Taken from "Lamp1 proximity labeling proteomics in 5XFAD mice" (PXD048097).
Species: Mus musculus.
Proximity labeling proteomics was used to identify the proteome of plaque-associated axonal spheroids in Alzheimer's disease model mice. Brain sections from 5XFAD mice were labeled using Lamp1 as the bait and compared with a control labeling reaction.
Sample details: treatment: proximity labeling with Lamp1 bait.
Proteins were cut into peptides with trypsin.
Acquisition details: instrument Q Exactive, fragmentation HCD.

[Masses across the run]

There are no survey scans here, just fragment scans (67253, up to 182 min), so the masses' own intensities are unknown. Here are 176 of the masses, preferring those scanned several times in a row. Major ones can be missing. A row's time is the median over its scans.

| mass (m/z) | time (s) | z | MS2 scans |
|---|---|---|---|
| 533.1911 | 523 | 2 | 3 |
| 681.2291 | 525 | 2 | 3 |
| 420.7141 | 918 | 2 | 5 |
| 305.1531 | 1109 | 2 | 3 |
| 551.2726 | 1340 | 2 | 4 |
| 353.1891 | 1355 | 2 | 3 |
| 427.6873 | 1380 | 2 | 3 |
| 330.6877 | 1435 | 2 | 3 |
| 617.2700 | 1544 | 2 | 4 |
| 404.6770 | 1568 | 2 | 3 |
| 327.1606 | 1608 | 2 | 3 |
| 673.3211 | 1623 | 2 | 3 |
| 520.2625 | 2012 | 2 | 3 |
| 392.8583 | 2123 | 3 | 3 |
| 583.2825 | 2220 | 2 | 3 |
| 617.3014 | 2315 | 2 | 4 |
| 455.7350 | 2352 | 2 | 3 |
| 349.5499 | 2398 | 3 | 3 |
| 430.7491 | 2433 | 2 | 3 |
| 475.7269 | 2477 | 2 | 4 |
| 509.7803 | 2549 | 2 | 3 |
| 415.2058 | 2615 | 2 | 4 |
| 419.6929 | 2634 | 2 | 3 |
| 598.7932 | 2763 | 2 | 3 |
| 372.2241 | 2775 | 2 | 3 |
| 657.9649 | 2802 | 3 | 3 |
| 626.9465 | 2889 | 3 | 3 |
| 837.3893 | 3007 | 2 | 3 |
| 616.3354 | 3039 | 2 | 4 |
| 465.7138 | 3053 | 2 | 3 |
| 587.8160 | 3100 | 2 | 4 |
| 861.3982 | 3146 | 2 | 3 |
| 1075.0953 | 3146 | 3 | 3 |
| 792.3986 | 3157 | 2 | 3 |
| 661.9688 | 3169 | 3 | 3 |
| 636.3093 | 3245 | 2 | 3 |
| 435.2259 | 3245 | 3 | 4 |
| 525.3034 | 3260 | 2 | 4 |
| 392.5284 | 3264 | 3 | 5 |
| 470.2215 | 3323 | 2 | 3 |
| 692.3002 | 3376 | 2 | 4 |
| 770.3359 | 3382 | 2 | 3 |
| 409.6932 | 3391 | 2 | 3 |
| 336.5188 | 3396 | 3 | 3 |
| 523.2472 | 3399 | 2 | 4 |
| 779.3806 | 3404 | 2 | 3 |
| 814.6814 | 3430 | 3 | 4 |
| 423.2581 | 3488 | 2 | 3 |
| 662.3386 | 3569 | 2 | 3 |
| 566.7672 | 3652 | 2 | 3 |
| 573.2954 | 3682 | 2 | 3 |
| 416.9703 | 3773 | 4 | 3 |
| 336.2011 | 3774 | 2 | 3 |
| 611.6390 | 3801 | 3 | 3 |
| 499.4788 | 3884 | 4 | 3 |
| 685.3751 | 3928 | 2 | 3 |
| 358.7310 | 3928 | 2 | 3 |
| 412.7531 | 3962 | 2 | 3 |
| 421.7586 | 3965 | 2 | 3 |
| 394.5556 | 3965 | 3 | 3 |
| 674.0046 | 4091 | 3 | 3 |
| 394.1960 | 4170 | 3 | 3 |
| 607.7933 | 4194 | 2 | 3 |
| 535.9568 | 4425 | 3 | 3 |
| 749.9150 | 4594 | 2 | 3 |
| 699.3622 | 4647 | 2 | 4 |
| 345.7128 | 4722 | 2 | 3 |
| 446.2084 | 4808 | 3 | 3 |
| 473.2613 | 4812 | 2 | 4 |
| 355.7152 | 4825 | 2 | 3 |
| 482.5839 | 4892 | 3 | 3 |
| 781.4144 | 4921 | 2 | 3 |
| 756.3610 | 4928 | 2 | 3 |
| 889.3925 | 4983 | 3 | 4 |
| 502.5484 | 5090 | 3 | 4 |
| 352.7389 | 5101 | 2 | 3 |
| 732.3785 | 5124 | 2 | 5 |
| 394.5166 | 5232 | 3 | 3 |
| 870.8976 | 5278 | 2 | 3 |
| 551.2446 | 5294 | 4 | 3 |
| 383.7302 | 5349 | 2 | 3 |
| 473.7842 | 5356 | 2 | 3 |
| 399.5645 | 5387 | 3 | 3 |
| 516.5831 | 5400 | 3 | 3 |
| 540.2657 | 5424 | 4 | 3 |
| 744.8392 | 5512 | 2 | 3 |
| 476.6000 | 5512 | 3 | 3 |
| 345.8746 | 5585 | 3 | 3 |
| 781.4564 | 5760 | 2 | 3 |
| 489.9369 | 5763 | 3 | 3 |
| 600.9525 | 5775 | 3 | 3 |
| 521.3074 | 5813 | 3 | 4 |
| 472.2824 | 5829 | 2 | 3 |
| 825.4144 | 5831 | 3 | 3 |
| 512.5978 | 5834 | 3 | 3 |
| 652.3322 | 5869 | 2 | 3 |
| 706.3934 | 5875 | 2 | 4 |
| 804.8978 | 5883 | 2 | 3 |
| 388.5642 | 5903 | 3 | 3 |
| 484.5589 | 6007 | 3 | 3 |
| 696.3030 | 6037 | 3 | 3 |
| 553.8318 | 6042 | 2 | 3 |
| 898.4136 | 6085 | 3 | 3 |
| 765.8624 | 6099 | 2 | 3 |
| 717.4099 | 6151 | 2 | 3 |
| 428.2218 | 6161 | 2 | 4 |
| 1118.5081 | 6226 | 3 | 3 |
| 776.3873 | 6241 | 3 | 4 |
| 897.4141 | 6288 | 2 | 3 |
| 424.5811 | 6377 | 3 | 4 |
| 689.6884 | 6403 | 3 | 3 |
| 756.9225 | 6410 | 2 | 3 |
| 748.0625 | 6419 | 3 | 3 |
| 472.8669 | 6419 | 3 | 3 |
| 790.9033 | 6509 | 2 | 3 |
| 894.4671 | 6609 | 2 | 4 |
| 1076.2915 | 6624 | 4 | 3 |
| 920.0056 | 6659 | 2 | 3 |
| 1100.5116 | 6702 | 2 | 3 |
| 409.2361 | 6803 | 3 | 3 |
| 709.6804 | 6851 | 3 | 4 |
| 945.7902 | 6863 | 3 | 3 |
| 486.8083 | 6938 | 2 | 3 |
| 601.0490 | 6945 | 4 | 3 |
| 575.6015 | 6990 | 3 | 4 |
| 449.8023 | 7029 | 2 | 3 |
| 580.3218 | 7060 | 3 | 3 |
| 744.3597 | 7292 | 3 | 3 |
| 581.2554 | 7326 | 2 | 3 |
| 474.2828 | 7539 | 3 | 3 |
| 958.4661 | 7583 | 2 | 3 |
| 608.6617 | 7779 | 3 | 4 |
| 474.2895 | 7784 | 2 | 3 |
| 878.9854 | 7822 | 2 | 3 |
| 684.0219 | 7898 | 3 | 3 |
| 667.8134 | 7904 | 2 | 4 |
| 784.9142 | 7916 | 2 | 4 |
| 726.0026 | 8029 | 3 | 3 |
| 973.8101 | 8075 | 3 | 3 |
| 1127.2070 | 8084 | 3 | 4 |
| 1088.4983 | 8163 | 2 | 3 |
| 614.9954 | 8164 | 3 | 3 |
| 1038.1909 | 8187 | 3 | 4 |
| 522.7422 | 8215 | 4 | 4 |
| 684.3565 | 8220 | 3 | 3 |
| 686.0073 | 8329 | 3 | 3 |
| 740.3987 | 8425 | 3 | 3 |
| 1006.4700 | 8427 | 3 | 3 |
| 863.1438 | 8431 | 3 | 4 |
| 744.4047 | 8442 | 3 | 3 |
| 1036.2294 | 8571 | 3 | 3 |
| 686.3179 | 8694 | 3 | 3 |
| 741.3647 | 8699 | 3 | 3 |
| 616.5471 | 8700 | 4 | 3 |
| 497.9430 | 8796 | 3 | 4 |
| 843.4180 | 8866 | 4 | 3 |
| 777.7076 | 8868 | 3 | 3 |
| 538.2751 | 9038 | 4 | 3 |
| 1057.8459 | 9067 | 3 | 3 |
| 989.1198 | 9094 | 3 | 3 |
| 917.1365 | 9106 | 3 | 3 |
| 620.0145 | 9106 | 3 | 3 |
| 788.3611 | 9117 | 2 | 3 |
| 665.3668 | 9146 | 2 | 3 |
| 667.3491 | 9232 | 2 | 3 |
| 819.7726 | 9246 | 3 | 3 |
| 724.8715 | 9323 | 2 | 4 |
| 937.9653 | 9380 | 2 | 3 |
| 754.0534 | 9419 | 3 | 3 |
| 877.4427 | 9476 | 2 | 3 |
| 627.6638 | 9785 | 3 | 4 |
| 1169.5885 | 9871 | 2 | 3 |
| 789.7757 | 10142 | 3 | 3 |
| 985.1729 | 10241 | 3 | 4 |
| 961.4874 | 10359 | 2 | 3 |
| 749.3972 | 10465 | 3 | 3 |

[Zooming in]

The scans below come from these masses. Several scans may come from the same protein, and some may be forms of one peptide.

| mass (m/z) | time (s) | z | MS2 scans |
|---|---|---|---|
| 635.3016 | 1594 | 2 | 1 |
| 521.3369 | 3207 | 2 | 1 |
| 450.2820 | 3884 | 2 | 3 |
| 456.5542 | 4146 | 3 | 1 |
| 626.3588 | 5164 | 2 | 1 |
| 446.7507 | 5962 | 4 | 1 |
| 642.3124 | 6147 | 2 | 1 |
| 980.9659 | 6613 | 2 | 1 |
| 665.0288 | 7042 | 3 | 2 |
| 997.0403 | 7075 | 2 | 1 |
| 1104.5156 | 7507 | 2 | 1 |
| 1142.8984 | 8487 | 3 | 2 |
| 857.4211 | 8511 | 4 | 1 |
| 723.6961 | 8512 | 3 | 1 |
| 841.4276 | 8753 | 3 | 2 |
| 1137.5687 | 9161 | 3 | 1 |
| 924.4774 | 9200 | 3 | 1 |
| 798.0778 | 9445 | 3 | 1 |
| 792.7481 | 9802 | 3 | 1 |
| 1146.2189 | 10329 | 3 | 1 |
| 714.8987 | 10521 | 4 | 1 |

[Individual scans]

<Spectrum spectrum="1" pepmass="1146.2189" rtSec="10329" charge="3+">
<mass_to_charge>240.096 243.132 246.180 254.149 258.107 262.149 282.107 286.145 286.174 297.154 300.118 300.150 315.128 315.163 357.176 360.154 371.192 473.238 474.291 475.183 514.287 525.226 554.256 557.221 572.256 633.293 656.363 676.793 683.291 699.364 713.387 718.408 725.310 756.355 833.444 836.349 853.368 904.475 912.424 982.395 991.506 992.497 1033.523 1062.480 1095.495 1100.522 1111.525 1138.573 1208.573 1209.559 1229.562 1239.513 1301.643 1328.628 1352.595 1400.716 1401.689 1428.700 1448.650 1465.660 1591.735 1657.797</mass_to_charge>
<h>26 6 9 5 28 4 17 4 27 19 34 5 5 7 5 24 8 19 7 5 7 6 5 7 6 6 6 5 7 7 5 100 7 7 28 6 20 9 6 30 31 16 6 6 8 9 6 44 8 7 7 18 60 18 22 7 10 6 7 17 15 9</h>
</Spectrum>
Peak assignments: 246.180 [y2 +VK], 474.291 [y4 +DI], 718.408 [y6 +PF], 833.444 [y7 +D], 904.475 [y8 +A], 991.506 [y9 +S], 1138.573 [y10 +F], 1301.643 [y11 +Y], 1400.716 [y12 +V], 1657.797 [y14 +EQ], 258.107 [b2 +EQ], 557.221 [b5 +PSD], 853.368 [b8 +PQA], 982.395 [b9 +E], 1239.513 [b11 +QE], 1352.595 [b12 +L], 1465.660 [b13 +I], 240.096 [b2-H2O], 836.349 [b8-NH3], 1448.650 [b13-NH3], 243.132 [int EL], 282.107 [int PSD-H2O], 297.154 [int PQA], 300.118 [int PSD], 315.163 [int INS], 357.176 [int EQV], 360.154 [int DPF], 371.192 [int QEL], 473.238 [int PFDI], 475.183 [int DPFD], 525.226 [int PSDPQ], 554.256 [int PQAEQ]
Suggested sequence: EQPSDPQAEQELINSIEQVYFSADPFDIVK [0.99]
Protein: Syndetin (Vps50, Q8CI71)

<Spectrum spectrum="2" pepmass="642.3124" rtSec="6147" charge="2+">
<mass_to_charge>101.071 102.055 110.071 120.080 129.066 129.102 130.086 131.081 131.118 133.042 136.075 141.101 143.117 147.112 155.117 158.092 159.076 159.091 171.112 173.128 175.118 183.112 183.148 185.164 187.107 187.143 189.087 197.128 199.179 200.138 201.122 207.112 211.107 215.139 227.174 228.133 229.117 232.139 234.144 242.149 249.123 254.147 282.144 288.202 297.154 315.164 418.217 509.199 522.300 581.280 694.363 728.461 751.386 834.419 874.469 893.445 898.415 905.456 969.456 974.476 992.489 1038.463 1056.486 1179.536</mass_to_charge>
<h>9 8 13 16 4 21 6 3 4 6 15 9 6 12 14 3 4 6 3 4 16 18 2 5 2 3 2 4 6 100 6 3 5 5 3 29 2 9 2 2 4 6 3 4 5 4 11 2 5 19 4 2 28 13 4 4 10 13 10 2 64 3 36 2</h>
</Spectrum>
Peak assignments: 175.118 [y1 +R], 232.139 [y2 +G], 418.217 [y3 +W], 581.280 [y4 +Y], 694.363 [y5 +L], 751.386 [y6 +G], 898.415 [y7 +M[Oxidation]], 969.456 [y8 +A], 1056.486 [y9 +S], 228.133 [b2 +NI], 315.164 [b3 +S], 158.092 [y1-NH3], 834.419 [y7-CH4SO], 905.456 [y8-CH4SO], 992.489 [y9-CH4SO], 211.107 [b2-NH3], 297.154 [b3-H2O], 200.138 [a2], 131.081 [int SA-CO], 143.117 [int GL-CO], 159.076 [int SA], 171.112 [int GL], 173.128 [int IS-CO], 183.112 [int IS-H2O], 201.122 [int IS], 136.075 [immonium Y], 159.091 [immonium W]
Suggested sequence: NISAM[Oxidation]GLYWGR [0.99]
Protein: Quinone oxidoreductase-like protein 2 (Cryzl2, Q3UNZ8)

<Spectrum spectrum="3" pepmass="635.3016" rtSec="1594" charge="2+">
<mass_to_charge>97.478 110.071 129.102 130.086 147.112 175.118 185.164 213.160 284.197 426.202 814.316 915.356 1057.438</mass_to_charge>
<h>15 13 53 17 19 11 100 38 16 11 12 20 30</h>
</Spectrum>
Peak assignments: 147.112 [y1 +K], 426.202 [y3 +KC[Trioxidation]], 814.316 [y7], 915.356 [y8 +T], 1057.438 [y10 +AA], 213.160 [b2 +VI], 284.197 [b3 +A], 129.102 [y1-H2O], 130.086 [y1-NH3], 185.164 [a2]
Suggested sequence: VIAATGSDEKC[Trioxidation]K [0.90]
Protein: Quinone oxidoreductase-like protein 2 (Cryzl2, Q3UNZ8)

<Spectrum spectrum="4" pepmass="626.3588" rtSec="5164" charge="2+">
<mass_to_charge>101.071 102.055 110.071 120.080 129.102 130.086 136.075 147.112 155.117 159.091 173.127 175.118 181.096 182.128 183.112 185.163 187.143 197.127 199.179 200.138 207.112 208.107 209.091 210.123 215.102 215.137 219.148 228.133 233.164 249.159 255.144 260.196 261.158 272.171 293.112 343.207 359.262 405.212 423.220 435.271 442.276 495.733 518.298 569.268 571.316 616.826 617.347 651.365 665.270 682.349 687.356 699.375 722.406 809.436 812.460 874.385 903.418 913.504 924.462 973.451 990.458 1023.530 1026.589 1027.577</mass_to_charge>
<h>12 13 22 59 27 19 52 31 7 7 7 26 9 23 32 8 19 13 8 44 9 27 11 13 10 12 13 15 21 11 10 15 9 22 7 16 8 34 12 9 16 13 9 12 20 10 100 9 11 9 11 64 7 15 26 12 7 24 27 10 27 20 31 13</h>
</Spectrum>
Peak assignments: 175.118 [y1 +R], 272.171 [y2 +P], 343.207 [y3 +A], 442.276 [y4 +V], 571.316 [y5 +E], 699.375 [y6 +Q], 812.460 [y7 +I], 913.504 [y8 +T], 1026.589 [y9 +L], 255.144 [y2-NH3], 682.349 [y6-NH3], 208.107 [b2-H2O], 209.091 [b2-NH3], 423.220 [b4-NH3], 101.071 [a1], 617.347 [p-H2O++], 102.055 [immonium E]
Suggested sequence: QPLTIQEVAPR [0.99]
Protein: Quinone oxidoreductase-like protein 2 (Cryzl2, Q3UNZ8)

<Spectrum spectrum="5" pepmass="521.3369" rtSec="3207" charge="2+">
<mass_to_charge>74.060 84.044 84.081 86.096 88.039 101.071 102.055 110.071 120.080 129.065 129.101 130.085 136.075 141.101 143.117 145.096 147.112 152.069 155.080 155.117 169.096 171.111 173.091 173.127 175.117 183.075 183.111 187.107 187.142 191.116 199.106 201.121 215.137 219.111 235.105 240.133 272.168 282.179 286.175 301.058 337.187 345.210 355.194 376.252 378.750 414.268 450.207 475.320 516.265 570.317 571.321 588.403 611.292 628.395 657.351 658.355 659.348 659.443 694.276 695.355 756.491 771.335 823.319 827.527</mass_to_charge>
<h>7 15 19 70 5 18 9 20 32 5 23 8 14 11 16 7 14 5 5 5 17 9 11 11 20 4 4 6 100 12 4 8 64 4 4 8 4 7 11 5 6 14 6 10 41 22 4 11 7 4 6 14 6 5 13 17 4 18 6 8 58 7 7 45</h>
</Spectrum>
Peak assignments: 147.112 [y1 +K], 376.252 [y3 +SK[Methyl]], 475.320 [y4 +V], 588.403 [y5 +L], 659.443 [y6 +A], 756.491 [y7 +P], 378.750 [y7++], 827.527 [y8 +A], 414.268 [y8++], 215.137 [b2 +TI], 286.175 [b3 +A], 129.101 [y1-H2O], 130.085 [y1-NH3], 74.060 [a1], 187.142 [a2], 141.101 [int AP-CO], 169.096 [int AP], 187.107 [int VS], 240.133 [int APA], 282.179 [int IAP], 84.081 [immonium K-NH3], 86.096 [immonium L/I]
Suggested sequence: TIAPALVSK[Methyl]K [0.90]
Protein: Alpha-enolase (Eno1, P17182)

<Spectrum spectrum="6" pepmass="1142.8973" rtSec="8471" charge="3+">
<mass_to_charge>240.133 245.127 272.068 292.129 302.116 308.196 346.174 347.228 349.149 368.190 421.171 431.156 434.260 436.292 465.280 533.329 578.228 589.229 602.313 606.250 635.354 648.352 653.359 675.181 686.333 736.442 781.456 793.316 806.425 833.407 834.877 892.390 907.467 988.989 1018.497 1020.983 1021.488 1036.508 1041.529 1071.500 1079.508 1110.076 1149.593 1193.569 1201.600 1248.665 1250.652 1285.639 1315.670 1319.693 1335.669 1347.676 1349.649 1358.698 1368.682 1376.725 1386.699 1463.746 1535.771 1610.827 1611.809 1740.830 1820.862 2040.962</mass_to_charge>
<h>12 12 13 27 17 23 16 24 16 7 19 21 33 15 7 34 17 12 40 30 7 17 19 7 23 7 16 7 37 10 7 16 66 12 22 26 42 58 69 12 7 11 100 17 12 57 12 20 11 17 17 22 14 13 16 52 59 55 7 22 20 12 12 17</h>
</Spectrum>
Peak assignments: 347.228 [y3 +TVK], 434.260 [y4 +S], 533.329 [y5 +V], 648.352 [y6 +D], 806.425 [y8 +GT], 907.467 [y9 +T], 1036.508 [y10 +E], 1149.593 [y11 +L], 1248.665 [y12 +V], 1319.693 [y13 +A], 1376.725 [y14 +G], 1463.746 [y15 +S], 1610.827 [y16 +F], 2040.962 [y20], 1020.983 [y20++], 1071.500 [y21++ +T], 1193.569 [y23++ +PF], 349.149 [b3 +GQY], 606.250 [b5 +QE], 1041.529 [b9], 1285.639 [b11 +PF], 1386.699 [b12 +T], 1018.497 [y10-H2O], 1358.698 [y14-H2O], 988.989 [y20-CH4SO++], 589.229 [b5-NH3], 1368.682 [b12-H2O], 245.127 [int PF], 292.129 [int QY], 302.116 [int PGM[Oxidation]], 308.196 [int PPL], 346.174 [int PFT], 421.171 [int YQE], 431.156 [int PGM[Oxidation]E], 436.292 [int KPPL], 578.228 [int PGM[Oxidation]EF], 653.359 [int PPLPFT], 1021.488 [y20++ isotope]
Suggested sequence: GQYQEKPPLPFTPGM[Oxidation]EFSGAVLETGTDVSTVK [0.99]
Protein: Quinone oxidoreductase-like protein 2 (Cryzl2, Q3UNZ8)

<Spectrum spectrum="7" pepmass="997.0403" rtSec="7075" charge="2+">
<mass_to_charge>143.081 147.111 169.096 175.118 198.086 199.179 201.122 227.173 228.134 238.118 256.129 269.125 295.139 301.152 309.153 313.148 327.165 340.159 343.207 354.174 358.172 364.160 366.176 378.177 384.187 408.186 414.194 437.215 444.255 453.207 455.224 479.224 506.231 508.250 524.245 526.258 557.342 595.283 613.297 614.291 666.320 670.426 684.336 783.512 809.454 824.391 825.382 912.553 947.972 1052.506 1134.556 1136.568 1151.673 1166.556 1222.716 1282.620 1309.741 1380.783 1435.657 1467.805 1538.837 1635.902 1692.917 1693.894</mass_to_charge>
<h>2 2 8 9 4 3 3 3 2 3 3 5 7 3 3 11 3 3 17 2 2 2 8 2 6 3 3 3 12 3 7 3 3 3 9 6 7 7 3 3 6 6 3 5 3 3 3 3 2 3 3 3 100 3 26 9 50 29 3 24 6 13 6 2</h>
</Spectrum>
Peak assignments: 175.118 [y1 +R], 343.207 [y3 +PA], 444.255 [y4 +T], 557.342 [y5 +L], 670.426 [y6 +L], 783.512 [y7 +I], 912.553 [y8 +E], 1151.673 [y11 +PAA], 1222.716 [y12 +A], 1309.741 [y13 +S], 1380.783 [y14 +A], 1467.805 [y15 +S], 1538.837 [y16 +A], 1635.902 [y17 +P], 1692.917 [y18 +G], 143.081 [b2 +AA], 301.152 [b4 +AS], 358.172 [b5 +G], 455.224 [b6 +P], 526.258 [b7 +A], 613.297 [b8 +S], 684.336 [b9 +A], 809.454 [y17-H2O++], 340.159 [b5-H2O], 437.215 [b6-H2O], 508.250 [b7-H2O], 595.283 [b8-H2O], 666.320 [b9-H2O], 824.391 [b11-H2O], 169.096 [int PA], 199.179 [int IL-CO], 227.173 [int IL], 238.118 [int PAS-H2O], 256.129 [int PAS], 313.148 [int ASGP], 327.165 [int PASA], 414.194 [int PASAS]
Suggested sequence: AAASGPASASAPAAEILLTPAR [0.99]
Protein: Integral membrane protein 2C (Itm2c, Q91VK4)

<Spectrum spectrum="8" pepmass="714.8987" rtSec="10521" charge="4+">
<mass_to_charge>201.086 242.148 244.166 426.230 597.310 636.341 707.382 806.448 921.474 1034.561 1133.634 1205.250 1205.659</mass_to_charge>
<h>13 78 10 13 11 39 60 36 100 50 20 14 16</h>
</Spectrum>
Peak assignments: 636.341 [y5], 707.382 [y6 +A], 806.448 [y7 +V], 921.474 [y8 +D], 1034.561 [y9 +I], 1133.634 [y10 +V], 242.148 [b2 +IQ]
Suggested sequence: IQPGETVLVTAAAGATGLAVIDVATNVFR with an M+2 precursor [0.90]
Protein: Quinone oxidoreductase-like protein 2 (Cryzl2, Q3UNZ8)

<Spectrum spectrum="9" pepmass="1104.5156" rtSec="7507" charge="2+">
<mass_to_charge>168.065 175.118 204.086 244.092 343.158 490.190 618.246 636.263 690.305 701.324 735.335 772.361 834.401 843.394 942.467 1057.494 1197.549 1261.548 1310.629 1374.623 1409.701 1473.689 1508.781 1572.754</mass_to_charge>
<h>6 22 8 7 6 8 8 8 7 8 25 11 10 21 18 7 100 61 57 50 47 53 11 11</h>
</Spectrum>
Peak assignments: 175.118 [y1 +R], 701.324 [y5], 772.361 [y6 +A], 843.394 [y7 +A], 942.467 [y8 +V], 1057.494 [y9 +D], 1261.548 [y11 +GM[Oxidation]], 1374.623 [y12 +I], 1473.689 [y13 +V], 1572.754 [y14 +V], 636.263 [b6], 735.335 [b7 +V], 834.401 [b8 +V], 1197.549 [y11-CH4SO], 1310.629 [y12-CH4SO], 1409.701 [y13-CH4SO], 1508.781 [y14-CH4SO], 490.190 [b5-H2O], 618.246 [b6-H2O], 244.092 [int DQ], 343.158 [int DQV]
Suggested sequence: AGYTDQVVIGM[Oxidation]DVAASEFYR [0.99]
Protein: Alpha-enolase (Eno1, P17182)

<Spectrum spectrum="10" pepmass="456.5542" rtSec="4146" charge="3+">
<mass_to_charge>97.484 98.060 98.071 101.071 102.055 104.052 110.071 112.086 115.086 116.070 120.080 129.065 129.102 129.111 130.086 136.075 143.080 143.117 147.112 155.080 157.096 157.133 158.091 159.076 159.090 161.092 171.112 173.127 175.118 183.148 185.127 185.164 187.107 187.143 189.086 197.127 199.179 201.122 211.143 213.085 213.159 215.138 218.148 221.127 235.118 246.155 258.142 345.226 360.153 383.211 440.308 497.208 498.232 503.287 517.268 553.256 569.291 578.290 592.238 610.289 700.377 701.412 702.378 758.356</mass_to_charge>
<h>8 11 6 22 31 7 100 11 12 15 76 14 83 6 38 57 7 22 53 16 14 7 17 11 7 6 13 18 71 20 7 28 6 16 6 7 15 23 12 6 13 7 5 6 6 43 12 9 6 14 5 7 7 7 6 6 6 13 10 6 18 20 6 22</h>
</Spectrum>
Peak assignments: 175.118 [y1 +R], 246.155 [y2 +A], 383.211 [y3 +H], 498.232 [y4 +D], 758.356 [y6 +PY], 235.118 [b2 +HP], 497.208 [b4 +DF], 610.289 [b5 +L], 158.091 [y1-NH3], 360.153 [int PDF], 110.071 [immonium H], 112.086 [immonium R-NH3], 120.080 [immonium F], 136.075 [immonium Y]
Suggested sequence: HPDFLPYDHAR [0.99]
Protein: Receptor-type tyrosine-protein phosphatase-like N (Ptprn, Q60673)

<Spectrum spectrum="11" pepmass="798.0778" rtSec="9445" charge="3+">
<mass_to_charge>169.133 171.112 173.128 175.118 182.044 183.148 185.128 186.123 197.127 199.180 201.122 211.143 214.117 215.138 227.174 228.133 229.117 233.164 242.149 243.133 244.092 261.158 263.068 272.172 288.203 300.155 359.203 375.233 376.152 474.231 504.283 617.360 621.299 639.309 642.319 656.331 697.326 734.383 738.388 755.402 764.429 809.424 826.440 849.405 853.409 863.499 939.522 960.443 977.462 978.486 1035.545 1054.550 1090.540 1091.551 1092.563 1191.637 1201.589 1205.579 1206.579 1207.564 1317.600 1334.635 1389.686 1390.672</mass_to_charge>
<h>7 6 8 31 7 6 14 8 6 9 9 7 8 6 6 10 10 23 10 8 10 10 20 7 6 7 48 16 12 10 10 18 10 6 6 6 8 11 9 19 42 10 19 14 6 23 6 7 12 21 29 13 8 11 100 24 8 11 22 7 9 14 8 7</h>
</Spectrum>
Peak assignments: 175.118 [y1 +R], 288.203 [y2 +L], 375.233 [y3 +S], 617.360 [y5 +LE], 764.429 [y6 +F], 863.499 [y7 +V], 1035.545 [y9 +GD], 1092.563 [y10 +G], 1191.637 [y11 +V], 185.128 [b2 +LA], 242.149 [b3 +G], 656.331 [b8], 755.402 [b9 +V], 826.440 [b10 +A], 939.522 [b11 +I], 1054.550 [b12 +D], 1201.589 [b13 +M[Oxidation]], 639.309 [b8-NH3], 171.112 [int VA], 173.128 [int SL-CO], 186.123 [int VN-CO], 201.122 [int SL], 214.117 [int VN], 215.138 [int LE-CO], 229.117 [int ID], 233.164 [int FL-CO], 243.133 [int LE], 261.158 [int FL], 263.068 [int DM[Oxidation]], 300.155 [int AID], 376.152 [int IDM[Oxidation]]
Suggested sequence: LAGSGGVNVAIDM[Oxidation]VGGDVFLESLR [0.99]
Protein: Quinone oxidoreductase-like protein 2 (Cryzl2, Q3UNZ8)

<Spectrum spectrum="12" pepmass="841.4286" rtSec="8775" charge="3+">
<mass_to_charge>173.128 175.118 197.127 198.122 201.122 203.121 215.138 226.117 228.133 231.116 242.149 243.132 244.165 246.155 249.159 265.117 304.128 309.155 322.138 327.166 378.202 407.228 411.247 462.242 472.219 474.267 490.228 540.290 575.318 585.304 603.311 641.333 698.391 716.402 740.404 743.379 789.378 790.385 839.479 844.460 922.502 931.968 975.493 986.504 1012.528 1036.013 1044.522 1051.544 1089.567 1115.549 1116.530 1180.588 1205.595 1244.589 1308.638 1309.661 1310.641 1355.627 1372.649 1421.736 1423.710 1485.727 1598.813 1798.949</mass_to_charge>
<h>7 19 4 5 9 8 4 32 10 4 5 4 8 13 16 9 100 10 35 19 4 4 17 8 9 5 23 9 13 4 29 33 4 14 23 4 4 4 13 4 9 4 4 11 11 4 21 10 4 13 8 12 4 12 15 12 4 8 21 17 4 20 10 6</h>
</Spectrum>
Peak assignments: 175.118 [y1 +R], 411.247 [y3 +HV], 540.290 [y4 +E], 641.333 [y5 +T], 740.404 [y6 +V], 839.479 [y7 +V], 986.504 [y8 +M[Oxidation]], 1115.549 [y9 +E], 1244.589 [y10 +E], 1372.649 [y11 +Q], 1485.727 [y12 +I], 743.379 [y12++], 1598.813 [y13 +I], 931.968 [y15++ +TY], 1044.522 [y17++ +PQ], 322.138 [b3 +GTY], 922.502 [y8-CH4SO], 1051.544 [y9-CH4SO], 1180.588 [y10-CH4SO], 1355.627 [y11-NH3], 1421.736 [y12-CH4SO], 1012.528 [y17-CH4SO++], 1036.013 [y17-NH3++], 304.128 [b3-H2O], 1116.530 [b19-NH3++], 173.128 [int VT-CO], 198.122 [int PQ-CO], 201.122 [int VT], 226.117 [int PQ], 242.149 [int IQ], 265.117 [int TY], 309.155 [int PQT-H2O], 327.166 [int PQT], 378.202 [int TYL], 490.228 [int PQTY], 603.311 [int PQTYI]
Suggested sequence: GTYLPQTYIIQEEM[Oxidation]VVTEHVR [0.99]
Protein: Integral membrane protein 2C (Itm2c, Q91VK4)

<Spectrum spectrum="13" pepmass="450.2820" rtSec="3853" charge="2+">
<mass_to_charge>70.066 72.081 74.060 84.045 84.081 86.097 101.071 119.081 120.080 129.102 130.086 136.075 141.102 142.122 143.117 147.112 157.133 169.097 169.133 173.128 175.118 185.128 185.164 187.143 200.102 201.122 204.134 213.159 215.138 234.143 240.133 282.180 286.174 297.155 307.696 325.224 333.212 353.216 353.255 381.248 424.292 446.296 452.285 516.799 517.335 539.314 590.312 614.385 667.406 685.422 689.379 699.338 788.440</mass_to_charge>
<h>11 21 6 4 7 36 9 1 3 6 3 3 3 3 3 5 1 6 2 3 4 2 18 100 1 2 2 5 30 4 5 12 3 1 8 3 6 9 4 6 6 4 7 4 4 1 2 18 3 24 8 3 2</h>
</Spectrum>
Compared with scan 5, the neutral mass is about 142.11 Da lighter. Recurring here: scan 5's b2, b3 and y1. Shifted by that mass: that scan's y3 to 234.143 (y2 here), y4 to 333.212 (y3 here), y5 to 446.296 (y4 here), y6 to 517.335 (y5 here), y7 to 614.385 (y6 here).
Peak assignments: 147.112 [y1 +K], 234.143 [y2 +S], 333.212 [y3 +V], 446.296 [y4 +L], 517.335 [y5 +A], 614.385 [y6 +P], 307.696 [y6++], 685.422 [y7 +A], 215.138 [b2 +TI], 286.174 [b3 +A], 129.102 [y1-H2O], 130.086 [y1-NH3], 667.406 [y7-H2O], 74.060 [a1], 187.143 [a2], 141.102 [int AP-CO], 157.133 [int IA-CO], 169.097 [int AP], 185.128 [int IA], 185.164 [int LV-CO], 213.159 [int LV], 240.133 [int APA], 282.180 [int IAP], 353.216 [int IAPA], 381.248 [int PALV], 70.066 [immonium P], 72.081 [immonium V], 84.081 [immonium K-NH3], 86.097 [immonium L/I]
Suggested sequence: TIAPALVSK [0.99]
Protein: Alpha-enolase (Eno1, P17182)

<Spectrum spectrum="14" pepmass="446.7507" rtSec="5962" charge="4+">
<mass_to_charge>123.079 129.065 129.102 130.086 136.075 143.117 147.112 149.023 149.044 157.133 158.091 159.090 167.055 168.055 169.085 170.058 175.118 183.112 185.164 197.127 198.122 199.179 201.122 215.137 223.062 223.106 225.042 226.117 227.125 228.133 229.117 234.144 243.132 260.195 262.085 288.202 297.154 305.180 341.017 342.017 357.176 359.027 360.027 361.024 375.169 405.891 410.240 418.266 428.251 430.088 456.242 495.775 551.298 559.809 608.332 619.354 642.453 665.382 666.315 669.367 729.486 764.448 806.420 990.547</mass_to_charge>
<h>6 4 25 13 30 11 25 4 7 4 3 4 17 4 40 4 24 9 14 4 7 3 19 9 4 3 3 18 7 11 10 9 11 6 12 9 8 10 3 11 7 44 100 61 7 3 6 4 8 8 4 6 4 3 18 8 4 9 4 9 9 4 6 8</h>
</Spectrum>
Peak assignments: 147.112 [y1 +K], 234.144 [y2 +S], 305.180 [y3 +A], 418.266 [y4 +L], 669.367 [y6 +NH], 806.420 [y7 +H], 990.547 [y9 +AL], 495.775 [y9++], 559.809 [y10++ +Q], 608.332 [y11++ +P], 405.891 [y11+++], 228.133 [b3 +GGL], 357.176 [b4 +E], 456.242 [b5 +V], 129.102 [y1-H2O], 130.086 [y1-NH3], 201.122 [y4-NH3++], 551.298 [y10-NH3++], 428.251 [a5], 297.154 [int PQA], 410.240 [int LPQA]
Suggested sequence: GGLEVLPQALHNHLASK [0.99]
Protein: Protoporphyrinogen oxidase (Ppox, P51175)

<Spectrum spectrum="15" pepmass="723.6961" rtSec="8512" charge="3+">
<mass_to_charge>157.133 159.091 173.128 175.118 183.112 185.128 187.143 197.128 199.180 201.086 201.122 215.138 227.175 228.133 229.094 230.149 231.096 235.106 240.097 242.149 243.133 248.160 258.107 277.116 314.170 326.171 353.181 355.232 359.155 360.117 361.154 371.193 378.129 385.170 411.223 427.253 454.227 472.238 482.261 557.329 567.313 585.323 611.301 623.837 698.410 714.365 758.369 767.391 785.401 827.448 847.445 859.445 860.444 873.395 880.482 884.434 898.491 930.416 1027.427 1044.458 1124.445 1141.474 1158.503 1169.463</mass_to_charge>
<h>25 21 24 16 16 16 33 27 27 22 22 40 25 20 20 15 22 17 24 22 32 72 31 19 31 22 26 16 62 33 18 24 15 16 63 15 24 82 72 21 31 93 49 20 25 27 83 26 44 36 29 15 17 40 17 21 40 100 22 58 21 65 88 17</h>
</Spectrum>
Peak assignments: 248.160 [y2 +TK], 411.223 [y3 +Y], 482.261 [y4 +A], 611.301 [y5 +E], 758.369 [y6 +F], 873.395 [y7 +D], 930.416 [y8 +G], 1044.458 [y9 +N], 1158.503 [y10 +N], 215.138 [b2 +IT], 472.238 [b4 +EQ], 585.323 [b5 +L], 698.410 [b6 +I], 827.448 [b7 +E], 898.491 [b8 +A], 230.149 [y2-H2O], 1027.427 [y9-NH3], 1141.474 [y10-NH3], 197.128 [b2-H2O], 326.171 [b3-H2O], 454.227 [b4-H2O], 567.313 [b5-H2O], 880.482 [b8-H2O], 187.143 [a2], 557.329 [a5], 157.133 [int AI-CO], 185.128 [int AI], 199.180 [int LI-CO], 201.086 [int EA], 227.175 [int LI], 228.133 [int IN], 229.094 [int NN], 231.096 [int TE], 235.106 [int AY], 240.097 [int EQ-H2O], 242.149 [int QL], 243.133 [int IE], 258.107 [int EQ], 277.116 [int FE], 314.170 [int IEA], 353.181 [int EQL-H2O], 355.232 [int QLI], 359.155 [int TEQ], 371.193 [int EQL], 427.253 [int LIEA]
Suggested sequence: ITEQLIEAINNGDFEAYTK [0.99]
Protein: Calcium/calmodulin-dependent protein kinase type II subunit gamma (Camk2g, Q923T9)

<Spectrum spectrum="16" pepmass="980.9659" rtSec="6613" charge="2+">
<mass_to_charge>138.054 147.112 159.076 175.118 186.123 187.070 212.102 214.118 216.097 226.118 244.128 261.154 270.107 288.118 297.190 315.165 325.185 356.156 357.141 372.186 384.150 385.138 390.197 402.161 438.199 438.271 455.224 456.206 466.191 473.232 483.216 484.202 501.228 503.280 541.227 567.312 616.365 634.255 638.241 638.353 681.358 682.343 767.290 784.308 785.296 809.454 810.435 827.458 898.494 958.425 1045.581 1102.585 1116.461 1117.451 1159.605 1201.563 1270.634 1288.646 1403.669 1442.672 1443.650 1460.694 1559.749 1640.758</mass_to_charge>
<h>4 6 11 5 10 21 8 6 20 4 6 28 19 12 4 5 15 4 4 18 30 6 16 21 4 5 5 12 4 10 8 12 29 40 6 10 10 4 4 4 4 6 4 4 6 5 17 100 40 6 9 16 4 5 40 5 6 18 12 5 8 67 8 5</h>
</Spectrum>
Peak assignments: 147.112 [y1 +K], 261.154 [y2 +N], 390.197 [y3 +E], 503.280 [y4 +L], 616.365 [y5 +I], 827.458 [y7 +PN], 898.494 [y8 +A], 1102.585 [y10 +GF], 1159.605 [y11 +G], 1288.646 [y12 +E], 1403.669 [y13 +D], 1460.694 [y14 +G], 1559.749 [y15 +V], 187.070 [b2 +DA], 288.118 [b3 +T], 402.161 [b4 +N], 501.228 [b5 +V], 244.128 [y2-NH3], 372.186 [y3-H2O], 809.454 [y7-H2O], 810.435 [y7-NH3], 1270.634 [y12-H2O], 1442.672 [y14-H2O], 270.107 [b3-H2O], 384.150 [b4-H2O], 385.138 [b4-NH3], 483.216 [b5-H2O], 484.202 [b5-NH3], 541.227 [b6-NH3], 784.308 [b8-H2O], 785.296 [b8-NH3], 1116.461 [b12-H2O], 159.076 [a2], 473.232 [a5], 186.123 [int NV-CO], 212.102 [int PN], 214.118 [int NV], 216.097 [int TN], 315.165 [int TNV], 325.185 [int PNI], 438.271 [int PNIL], 567.312 [int PNILE], 681.358 [int PNILEN]
Suggested sequence: DATNVGDEGGFAPNILENK [0.99]
Protein: Alpha-enolase (Eno1, P17182)

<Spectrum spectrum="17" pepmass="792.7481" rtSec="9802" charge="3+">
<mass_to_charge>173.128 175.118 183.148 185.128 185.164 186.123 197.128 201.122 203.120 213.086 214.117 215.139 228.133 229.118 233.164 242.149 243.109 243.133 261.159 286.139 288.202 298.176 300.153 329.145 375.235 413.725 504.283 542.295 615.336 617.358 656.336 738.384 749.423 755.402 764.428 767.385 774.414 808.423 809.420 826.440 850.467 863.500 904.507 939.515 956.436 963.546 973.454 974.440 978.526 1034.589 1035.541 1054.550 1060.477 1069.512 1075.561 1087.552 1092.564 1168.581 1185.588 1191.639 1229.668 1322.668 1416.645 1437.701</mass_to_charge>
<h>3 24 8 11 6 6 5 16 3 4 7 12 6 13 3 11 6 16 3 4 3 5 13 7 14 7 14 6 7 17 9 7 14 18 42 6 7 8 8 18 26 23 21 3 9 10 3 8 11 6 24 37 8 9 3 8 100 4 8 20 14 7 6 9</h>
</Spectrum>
Against scan 11, this peptide measures about 15.99 Da lighter. The peaks in common include scan 11's y2, y3, y5, y6, y7, y9, y10 and y11. Moved by the same mass: that scan's b13 to 1185.588.
Peak assignments: 175.118 [y1 +R], 288.202 [y2 +L], 375.235 [y3 +S], 504.283 [y4 +E], 617.358 [y5 +L], 764.428 [y6 +F], 863.500 [y7 +V], 978.526 [y8 +D], 1035.541 [y9 +G], 1092.564 [y10 +G], 1191.639 [y11 +V], 1322.668 [y12 +M], 1437.701 [y13 +D], 185.128 [b2 +LA], 242.149 [b3 +G], 542.295 [b7], 656.336 [b8 +N], 755.402 [b9 +V], 826.440 [b10 +A], 939.515 [b11 +I], 1054.550 [b12 +D], 1185.588 [b13 +M], 767.385 [y14-NH3++], 1087.552 [y22-H2O++], 738.384 [b9-NH3], 808.423 [b10-H2O], 809.420 [b10-NH3], 1168.581 [b13-NH3], 173.128 [int SL-CO], 186.123 [int VN-CO], 201.122 [int SL], 214.117 [int VN], 215.139 [int LE-CO], 229.118 [int ID], 233.164 [int FL-CO], 243.133 [int LE], 261.159 [int FL], 300.153 [int AID], 329.145 [int VGGD]
Suggested sequence: LAGSGGVNVAIDMVGGDVFLESLR [0.99]
Protein: Quinone oxidoreductase-like protein 2 (Cryzl2, Q3UNZ8)

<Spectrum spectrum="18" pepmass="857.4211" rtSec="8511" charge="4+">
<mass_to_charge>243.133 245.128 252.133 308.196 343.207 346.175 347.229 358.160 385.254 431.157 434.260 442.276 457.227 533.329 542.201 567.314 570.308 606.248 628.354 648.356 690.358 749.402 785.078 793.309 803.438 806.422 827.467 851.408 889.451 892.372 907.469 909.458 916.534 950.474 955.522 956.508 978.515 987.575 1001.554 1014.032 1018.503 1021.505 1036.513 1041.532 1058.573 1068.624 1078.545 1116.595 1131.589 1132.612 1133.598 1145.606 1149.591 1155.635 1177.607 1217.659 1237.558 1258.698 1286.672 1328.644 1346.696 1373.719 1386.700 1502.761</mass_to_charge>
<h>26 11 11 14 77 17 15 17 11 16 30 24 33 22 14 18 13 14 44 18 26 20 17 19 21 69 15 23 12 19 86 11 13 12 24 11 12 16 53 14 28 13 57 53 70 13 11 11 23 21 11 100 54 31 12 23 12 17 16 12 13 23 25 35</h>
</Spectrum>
The same neutral mass as scan 6, at another charge. Recurring here: scan 6's y3, y4, y5, y6, y8, y9, y10 and y11.
Peak assignments: 347.229 [y3 +TVK], 434.260 [y4 +S], 533.329 [y5 +V], 648.356 [y6 +D], 749.402 [y7 +T], 806.422 [y8 +G], 907.469 [y9 +T], 1036.513 [y10 +E], 1149.591 [y11 +L], 606.248 [b5], 1041.532 [b9], 1386.700 [b12 +PFT], 1018.503 [y10-H2O], 1131.589 [y11-H2O], 308.196 [int PPL], 346.175 [int PFT], 431.157 [int PGM[Oxidation]E]
Suggested sequence: GQYQEKPPLPFTPGM[Oxidation]EFSGAVLETGTDVSTVK [0.90]
Protein: Quinone oxidoreductase-like protein 2 (Cryzl2, Q3UNZ8)
Likely interfering peptide: VIEDLSGPYIWVPAR (2+), giving 343.207 [y3], 442.276 [y4], 457.227 [b4], 570.308 [b5], 628.354 [y5], 1001.554 [y8], 1058.573 [y9], 1145.606 [y10], 1258.698 [y11], 1373.719 [y12], 1502.761 [y13]

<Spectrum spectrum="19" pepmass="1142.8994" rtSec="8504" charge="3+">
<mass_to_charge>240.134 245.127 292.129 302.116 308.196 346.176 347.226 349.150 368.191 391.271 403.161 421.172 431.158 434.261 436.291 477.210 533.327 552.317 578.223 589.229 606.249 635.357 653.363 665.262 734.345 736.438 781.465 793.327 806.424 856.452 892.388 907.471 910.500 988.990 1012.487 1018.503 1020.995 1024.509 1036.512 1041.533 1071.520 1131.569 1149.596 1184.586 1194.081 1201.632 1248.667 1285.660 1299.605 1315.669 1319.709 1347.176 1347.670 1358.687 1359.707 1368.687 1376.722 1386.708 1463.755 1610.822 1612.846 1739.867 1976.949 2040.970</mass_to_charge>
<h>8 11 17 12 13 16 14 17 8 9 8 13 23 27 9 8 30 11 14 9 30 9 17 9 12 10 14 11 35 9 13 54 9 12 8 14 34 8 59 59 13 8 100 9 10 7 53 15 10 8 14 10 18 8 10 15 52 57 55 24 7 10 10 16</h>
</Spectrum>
The same precursor as scan 6. The peaks in common include that scan's y12, y13, y14, y15, y16, y20, y20++ and y21++.
Peak assignments: 347.226 [y3 +TVK], 434.261 [y4 +S], 533.327 [y5 +V], 806.424 [y8 +GTD], 907.471 [y9 +T], 1036.512 [y10 +E], 1149.596 [y11 +L], 1248.667 [y12 +V], 1319.709 [y13 +A], 1376.722 [y14 +G], 1463.755 [y15 +S], 1610.822 [y16 +F], 1739.867 [y17 +E], 2040.970 [y20 +PGM[Oxidation]], 1020.995 [y20++], 1071.520 [y21++ +T], 1347.176 [y26++], 349.150 [b3 +GQY], 477.210 [b4 +Q], 606.249 [b5 +E], 734.345 [b6 +K], 1041.533 [b9 +PPL], 1285.660 [b11 +PF], 1386.708 [b12 +T], 1018.503 [y10-H2O], 1359.707 [y14-NH3], 988.990 [y20-CH4SO++], 1012.487 [y20-NH3++], 589.229 [b5-NH3], 1024.509 [b9-NH3], 1368.687 [b12-H2O], 245.127 [int PF], 292.129 [int QY], 302.116 [int PGM[Oxidation]], 308.196 [int PPL], 346.176 [int PFT], 403.161 [int TPGM[Oxidation]], 421.172 [int YQE], 431.158 [int PGM[Oxidation]E], 436.291 [int KPPL], 552.317 [int PPLPF], 578.223 [int PGM[Oxidation]EF], 653.363 [int PPLPFT], 665.262 [int PGM[Oxidation]EFS], 1347.670 [y26++ isotope]
Suggested sequence: GQYQEKPPLPFTPGM[Oxidation]EFSGAVLETGTDVSTVK [0.99]
Protein: Quinone oxidoreductase-like protein 2 (Cryzl2, Q3UNZ8)

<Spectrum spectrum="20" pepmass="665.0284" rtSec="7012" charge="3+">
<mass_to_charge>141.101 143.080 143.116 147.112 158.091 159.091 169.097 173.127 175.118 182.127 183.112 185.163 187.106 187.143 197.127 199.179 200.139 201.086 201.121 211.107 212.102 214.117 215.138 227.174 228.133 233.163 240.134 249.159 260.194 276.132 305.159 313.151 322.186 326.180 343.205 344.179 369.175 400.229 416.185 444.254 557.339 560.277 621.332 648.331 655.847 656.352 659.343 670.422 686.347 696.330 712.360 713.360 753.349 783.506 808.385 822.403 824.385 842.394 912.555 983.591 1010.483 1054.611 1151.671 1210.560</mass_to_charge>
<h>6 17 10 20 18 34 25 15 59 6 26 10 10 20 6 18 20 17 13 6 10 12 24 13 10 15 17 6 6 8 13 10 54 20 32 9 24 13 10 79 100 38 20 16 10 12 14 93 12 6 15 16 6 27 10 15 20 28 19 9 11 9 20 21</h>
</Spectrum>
Same neutral mass as scan 7, in a different charge state. The peaks in common include scan 7's y1, y3, y4, y5, y6, y7, y8 and y11.
Peak assignments: 175.118 [y1 +R], 343.205 [y3 +PA], 444.254 [y4 +T], 557.339 [y5 +L], 670.422 [y6 +L], 783.506 [y7 +I], 912.555 [y8 +E], 983.591 [y9 +A], 1054.611 [y10 +A], 1151.671 [y11 +P], 143.080 [b2 +AA], 214.117 [b3 +A], 842.394 [b11], 1010.483 [b13 +PA], 1210.560 [b15 +AE], 158.091 [y1-NH3], 326.180 [y3-NH3], 753.349 [b10-H2O], 824.385 [b11-H2O], 659.343 [p-NH3+++], 141.101 [int PA-CO], 169.097 [int PA], 187.143 [int LT-CO], 197.127 [int LT-H2O], 199.179 [int IL-CO], 201.086 [int AE], 215.138 [int LT], 227.174 [int IL], 240.134 [int APA], 313.151 [int ASGP], 369.175 [int PAAE]
Suggested sequence: AAASGPASASAPAAEILLTPAR [0.99]
Protein: Integral membrane protein 2C (Itm2c, Q91VK4)

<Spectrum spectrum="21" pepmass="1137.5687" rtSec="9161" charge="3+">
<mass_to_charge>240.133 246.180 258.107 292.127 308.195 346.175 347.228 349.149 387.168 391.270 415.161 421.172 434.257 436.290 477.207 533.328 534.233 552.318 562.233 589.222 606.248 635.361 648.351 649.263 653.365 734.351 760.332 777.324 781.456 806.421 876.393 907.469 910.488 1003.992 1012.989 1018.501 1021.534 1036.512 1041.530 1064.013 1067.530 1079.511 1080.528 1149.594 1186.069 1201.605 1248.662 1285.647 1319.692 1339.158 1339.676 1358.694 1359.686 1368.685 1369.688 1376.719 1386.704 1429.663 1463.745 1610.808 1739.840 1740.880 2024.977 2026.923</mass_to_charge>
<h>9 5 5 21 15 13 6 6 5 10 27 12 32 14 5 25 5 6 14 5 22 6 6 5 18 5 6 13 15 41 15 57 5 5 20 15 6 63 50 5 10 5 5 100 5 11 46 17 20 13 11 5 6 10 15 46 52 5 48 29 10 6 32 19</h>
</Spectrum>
Compared with scan 18, this peptide measures about 15.97 Da lighter. The peaks in common include scan 18's y3, y4, y5, y6, y8, y9, y10 and y11.
Peak assignments: 246.180 [y2 +VK], 347.228 [y3 +T], 434.257 [y4 +S], 533.328 [y5 +V], 648.351 [y6 +D], 806.421 [y8 +GT], 907.469 [y9 +T], 1036.512 [y10 +E], 1149.594 [y11 +L], 1248.662 [y12 +V], 1319.692 [y13 +A], 1376.719 [y14 +G], 1463.745 [y15 +S], 1610.808 [y16 +F], 1739.840 [y17 +E], 2024.977 [y20 +PGM], 1012.989 [y20++], 1339.158 [y26++], 349.149 [b3 +GQY], 477.207 [b4 +Q], 606.248 [b5 +E], 734.351 [b6 +K], 1041.530 [b9 +PPL], 1285.647 [b11 +PF], 1386.704 [b12 +T], 1018.501 [y10-H2O], 1358.694 [y14-H2O], 1359.686 [y14-NH3], 1003.992 [y20-H2O++], 589.222 [b5-NH3], 1368.685 [b12-H2O], 1369.688 [b12-NH3], 258.107 [int QE], 292.127 [int QY], 308.195 [int PPL], 346.175 [int PFT], 387.168 [int TPGM], 415.161 [int PGME], 421.172 [int YQE], 436.290 [int KPPL], 552.318 [int PPLPF], 562.233 [int PGMEF], 649.263 [int PGMEFS], 653.365 [int PPLPFT]
Suggested sequence: GQYQEKPPLPFTPGMEFSGAVLETGTDVSTVK [0.99]
Protein: Quinone oxidoreductase-like protein 2 (Cryzl2, Q3UNZ8)

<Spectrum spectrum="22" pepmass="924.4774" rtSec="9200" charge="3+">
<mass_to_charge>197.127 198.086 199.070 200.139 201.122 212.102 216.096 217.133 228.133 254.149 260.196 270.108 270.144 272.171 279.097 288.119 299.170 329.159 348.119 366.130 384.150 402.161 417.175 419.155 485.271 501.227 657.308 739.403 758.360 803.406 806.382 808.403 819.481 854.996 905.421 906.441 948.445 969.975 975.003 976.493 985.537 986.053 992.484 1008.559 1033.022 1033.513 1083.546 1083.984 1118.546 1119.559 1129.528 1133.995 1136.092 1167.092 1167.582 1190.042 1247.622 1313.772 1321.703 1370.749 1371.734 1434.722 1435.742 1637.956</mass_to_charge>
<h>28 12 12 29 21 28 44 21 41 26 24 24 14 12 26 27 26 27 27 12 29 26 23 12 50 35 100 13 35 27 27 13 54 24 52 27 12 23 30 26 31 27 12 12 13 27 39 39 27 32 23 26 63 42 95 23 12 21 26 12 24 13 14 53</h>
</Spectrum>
Peak assignments: 260.196 [y2 +LK], 1313.772 [y11], 1637.956 [y14 +PNI], 819.481 [y14++], 854.996 [y15++ +A], 985.537 [y18++ +GGF], 1136.092 [y21++ +GDE], 288.119 [b3 +DAT], 402.161 [b4 +N], 501.227 [b5 +V], 270.108 [b3-H2O], 384.150 [b4-H2O], 969.975 [b19-H2O++], 1247.622 [b24-H2O++]
Suggested sequence: DATNVGDEGGFAPNILENK[Methyl]EALELLK [0.25] or DATNVGDEGGFAPNILENKEALE[Methyl]LLK [0.05]
Protein: Alpha-enolase (Eno1, P17182), if the peptide is right

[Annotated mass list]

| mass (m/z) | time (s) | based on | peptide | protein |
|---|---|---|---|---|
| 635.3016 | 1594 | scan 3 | VIAATGSDEKC[Trioxidation]K | Cryzl2 |
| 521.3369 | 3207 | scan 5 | TIAPALVSK[Methyl]K | Eno1 |
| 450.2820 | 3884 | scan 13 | TIAPALVSK | Eno1 |
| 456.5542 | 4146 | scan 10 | HPDFLPYDHAR | Ptprn |
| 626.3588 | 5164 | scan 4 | QPLTIQEVAPR | Cryzl2 |
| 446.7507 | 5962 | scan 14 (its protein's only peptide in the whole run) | GGLEVLPQALHNHLASK | Ppox (rests on one peptide) |
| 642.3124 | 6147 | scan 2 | NISAM[Oxidation]GLYWGR | Cryzl2 |
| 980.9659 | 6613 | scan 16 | DATNVGDEGGFAPNILENK | Eno1 |
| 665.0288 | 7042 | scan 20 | AAASGPASASAPAAEILLTPAR | Itm2c |
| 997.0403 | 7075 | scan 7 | AAASGPASASAPAAEILLTPAR | Itm2c |
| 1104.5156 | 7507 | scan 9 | AGYTDQVVIGM[Oxidation]DVAASEFYR | Eno1 |
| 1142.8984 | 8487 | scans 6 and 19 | GQYQEKPPLPFTPGM[Oxidation]EFSGAVLETGTDVSTVK | Cryzl2 |
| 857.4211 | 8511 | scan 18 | GQYQEKPPLPFTPGM[Oxidation]EFSGAVLETGTDVSTVK | Cryzl2 |
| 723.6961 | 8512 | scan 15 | ITEQLIEAINNGDFEAYTK | Camk2g |
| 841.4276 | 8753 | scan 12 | GTYLPQTYIIQEEM[Oxidation]VVTEHVR | Itm2c |
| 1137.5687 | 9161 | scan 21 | GQYQEKPPLPFTPGMEFSGAVLETGTDVSTVK | Cryzl2 |
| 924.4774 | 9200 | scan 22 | DATNVGDEGGFAPNILENK[Methyl]EALELLK (only a guess) | Eno1, if the peptide is right |
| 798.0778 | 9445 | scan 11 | LAGSGGVNVAIDM[Oxidation]VGGDVFLESLR | Cryzl2 |
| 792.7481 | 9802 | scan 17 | LAGSGGVNVAIDMVGGDVFLESLR | Cryzl2 |
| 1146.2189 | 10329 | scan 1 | EQPSDPQAEQELINSIEQVYFSADPFDIVK | Vps50 |
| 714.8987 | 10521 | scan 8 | IQPGETVLVTAAAGATGLAVIDVATNVFR with an M+2 precursor | Cryzl2 |

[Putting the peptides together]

- Scans 2, 3, 4, 6, 8, 11, 17, 18, 19 and 21: 6 peptides of Quinone oxidoreductase-like protein 2 (Cryzl2, Q3UNZ8). These scans cover residues 37-47, 73-104, 161-189, 192-203, 228-251 and 281-291 of its 350 residues.
- Scans 5, 9, 13 and 16: 4 peptides of Alpha-enolase (Eno1, P17182). These scans cover residues 72-81, 203-221 and 234-253 of its 434 residues. Scan 22 may belong here too.
- Scans 7, 12 and 20: 2 peptides of Integral membrane protein 2C (Itm2c, Q91VK4). These scans cover residues 21-42 and 191-211 of its 269 residues.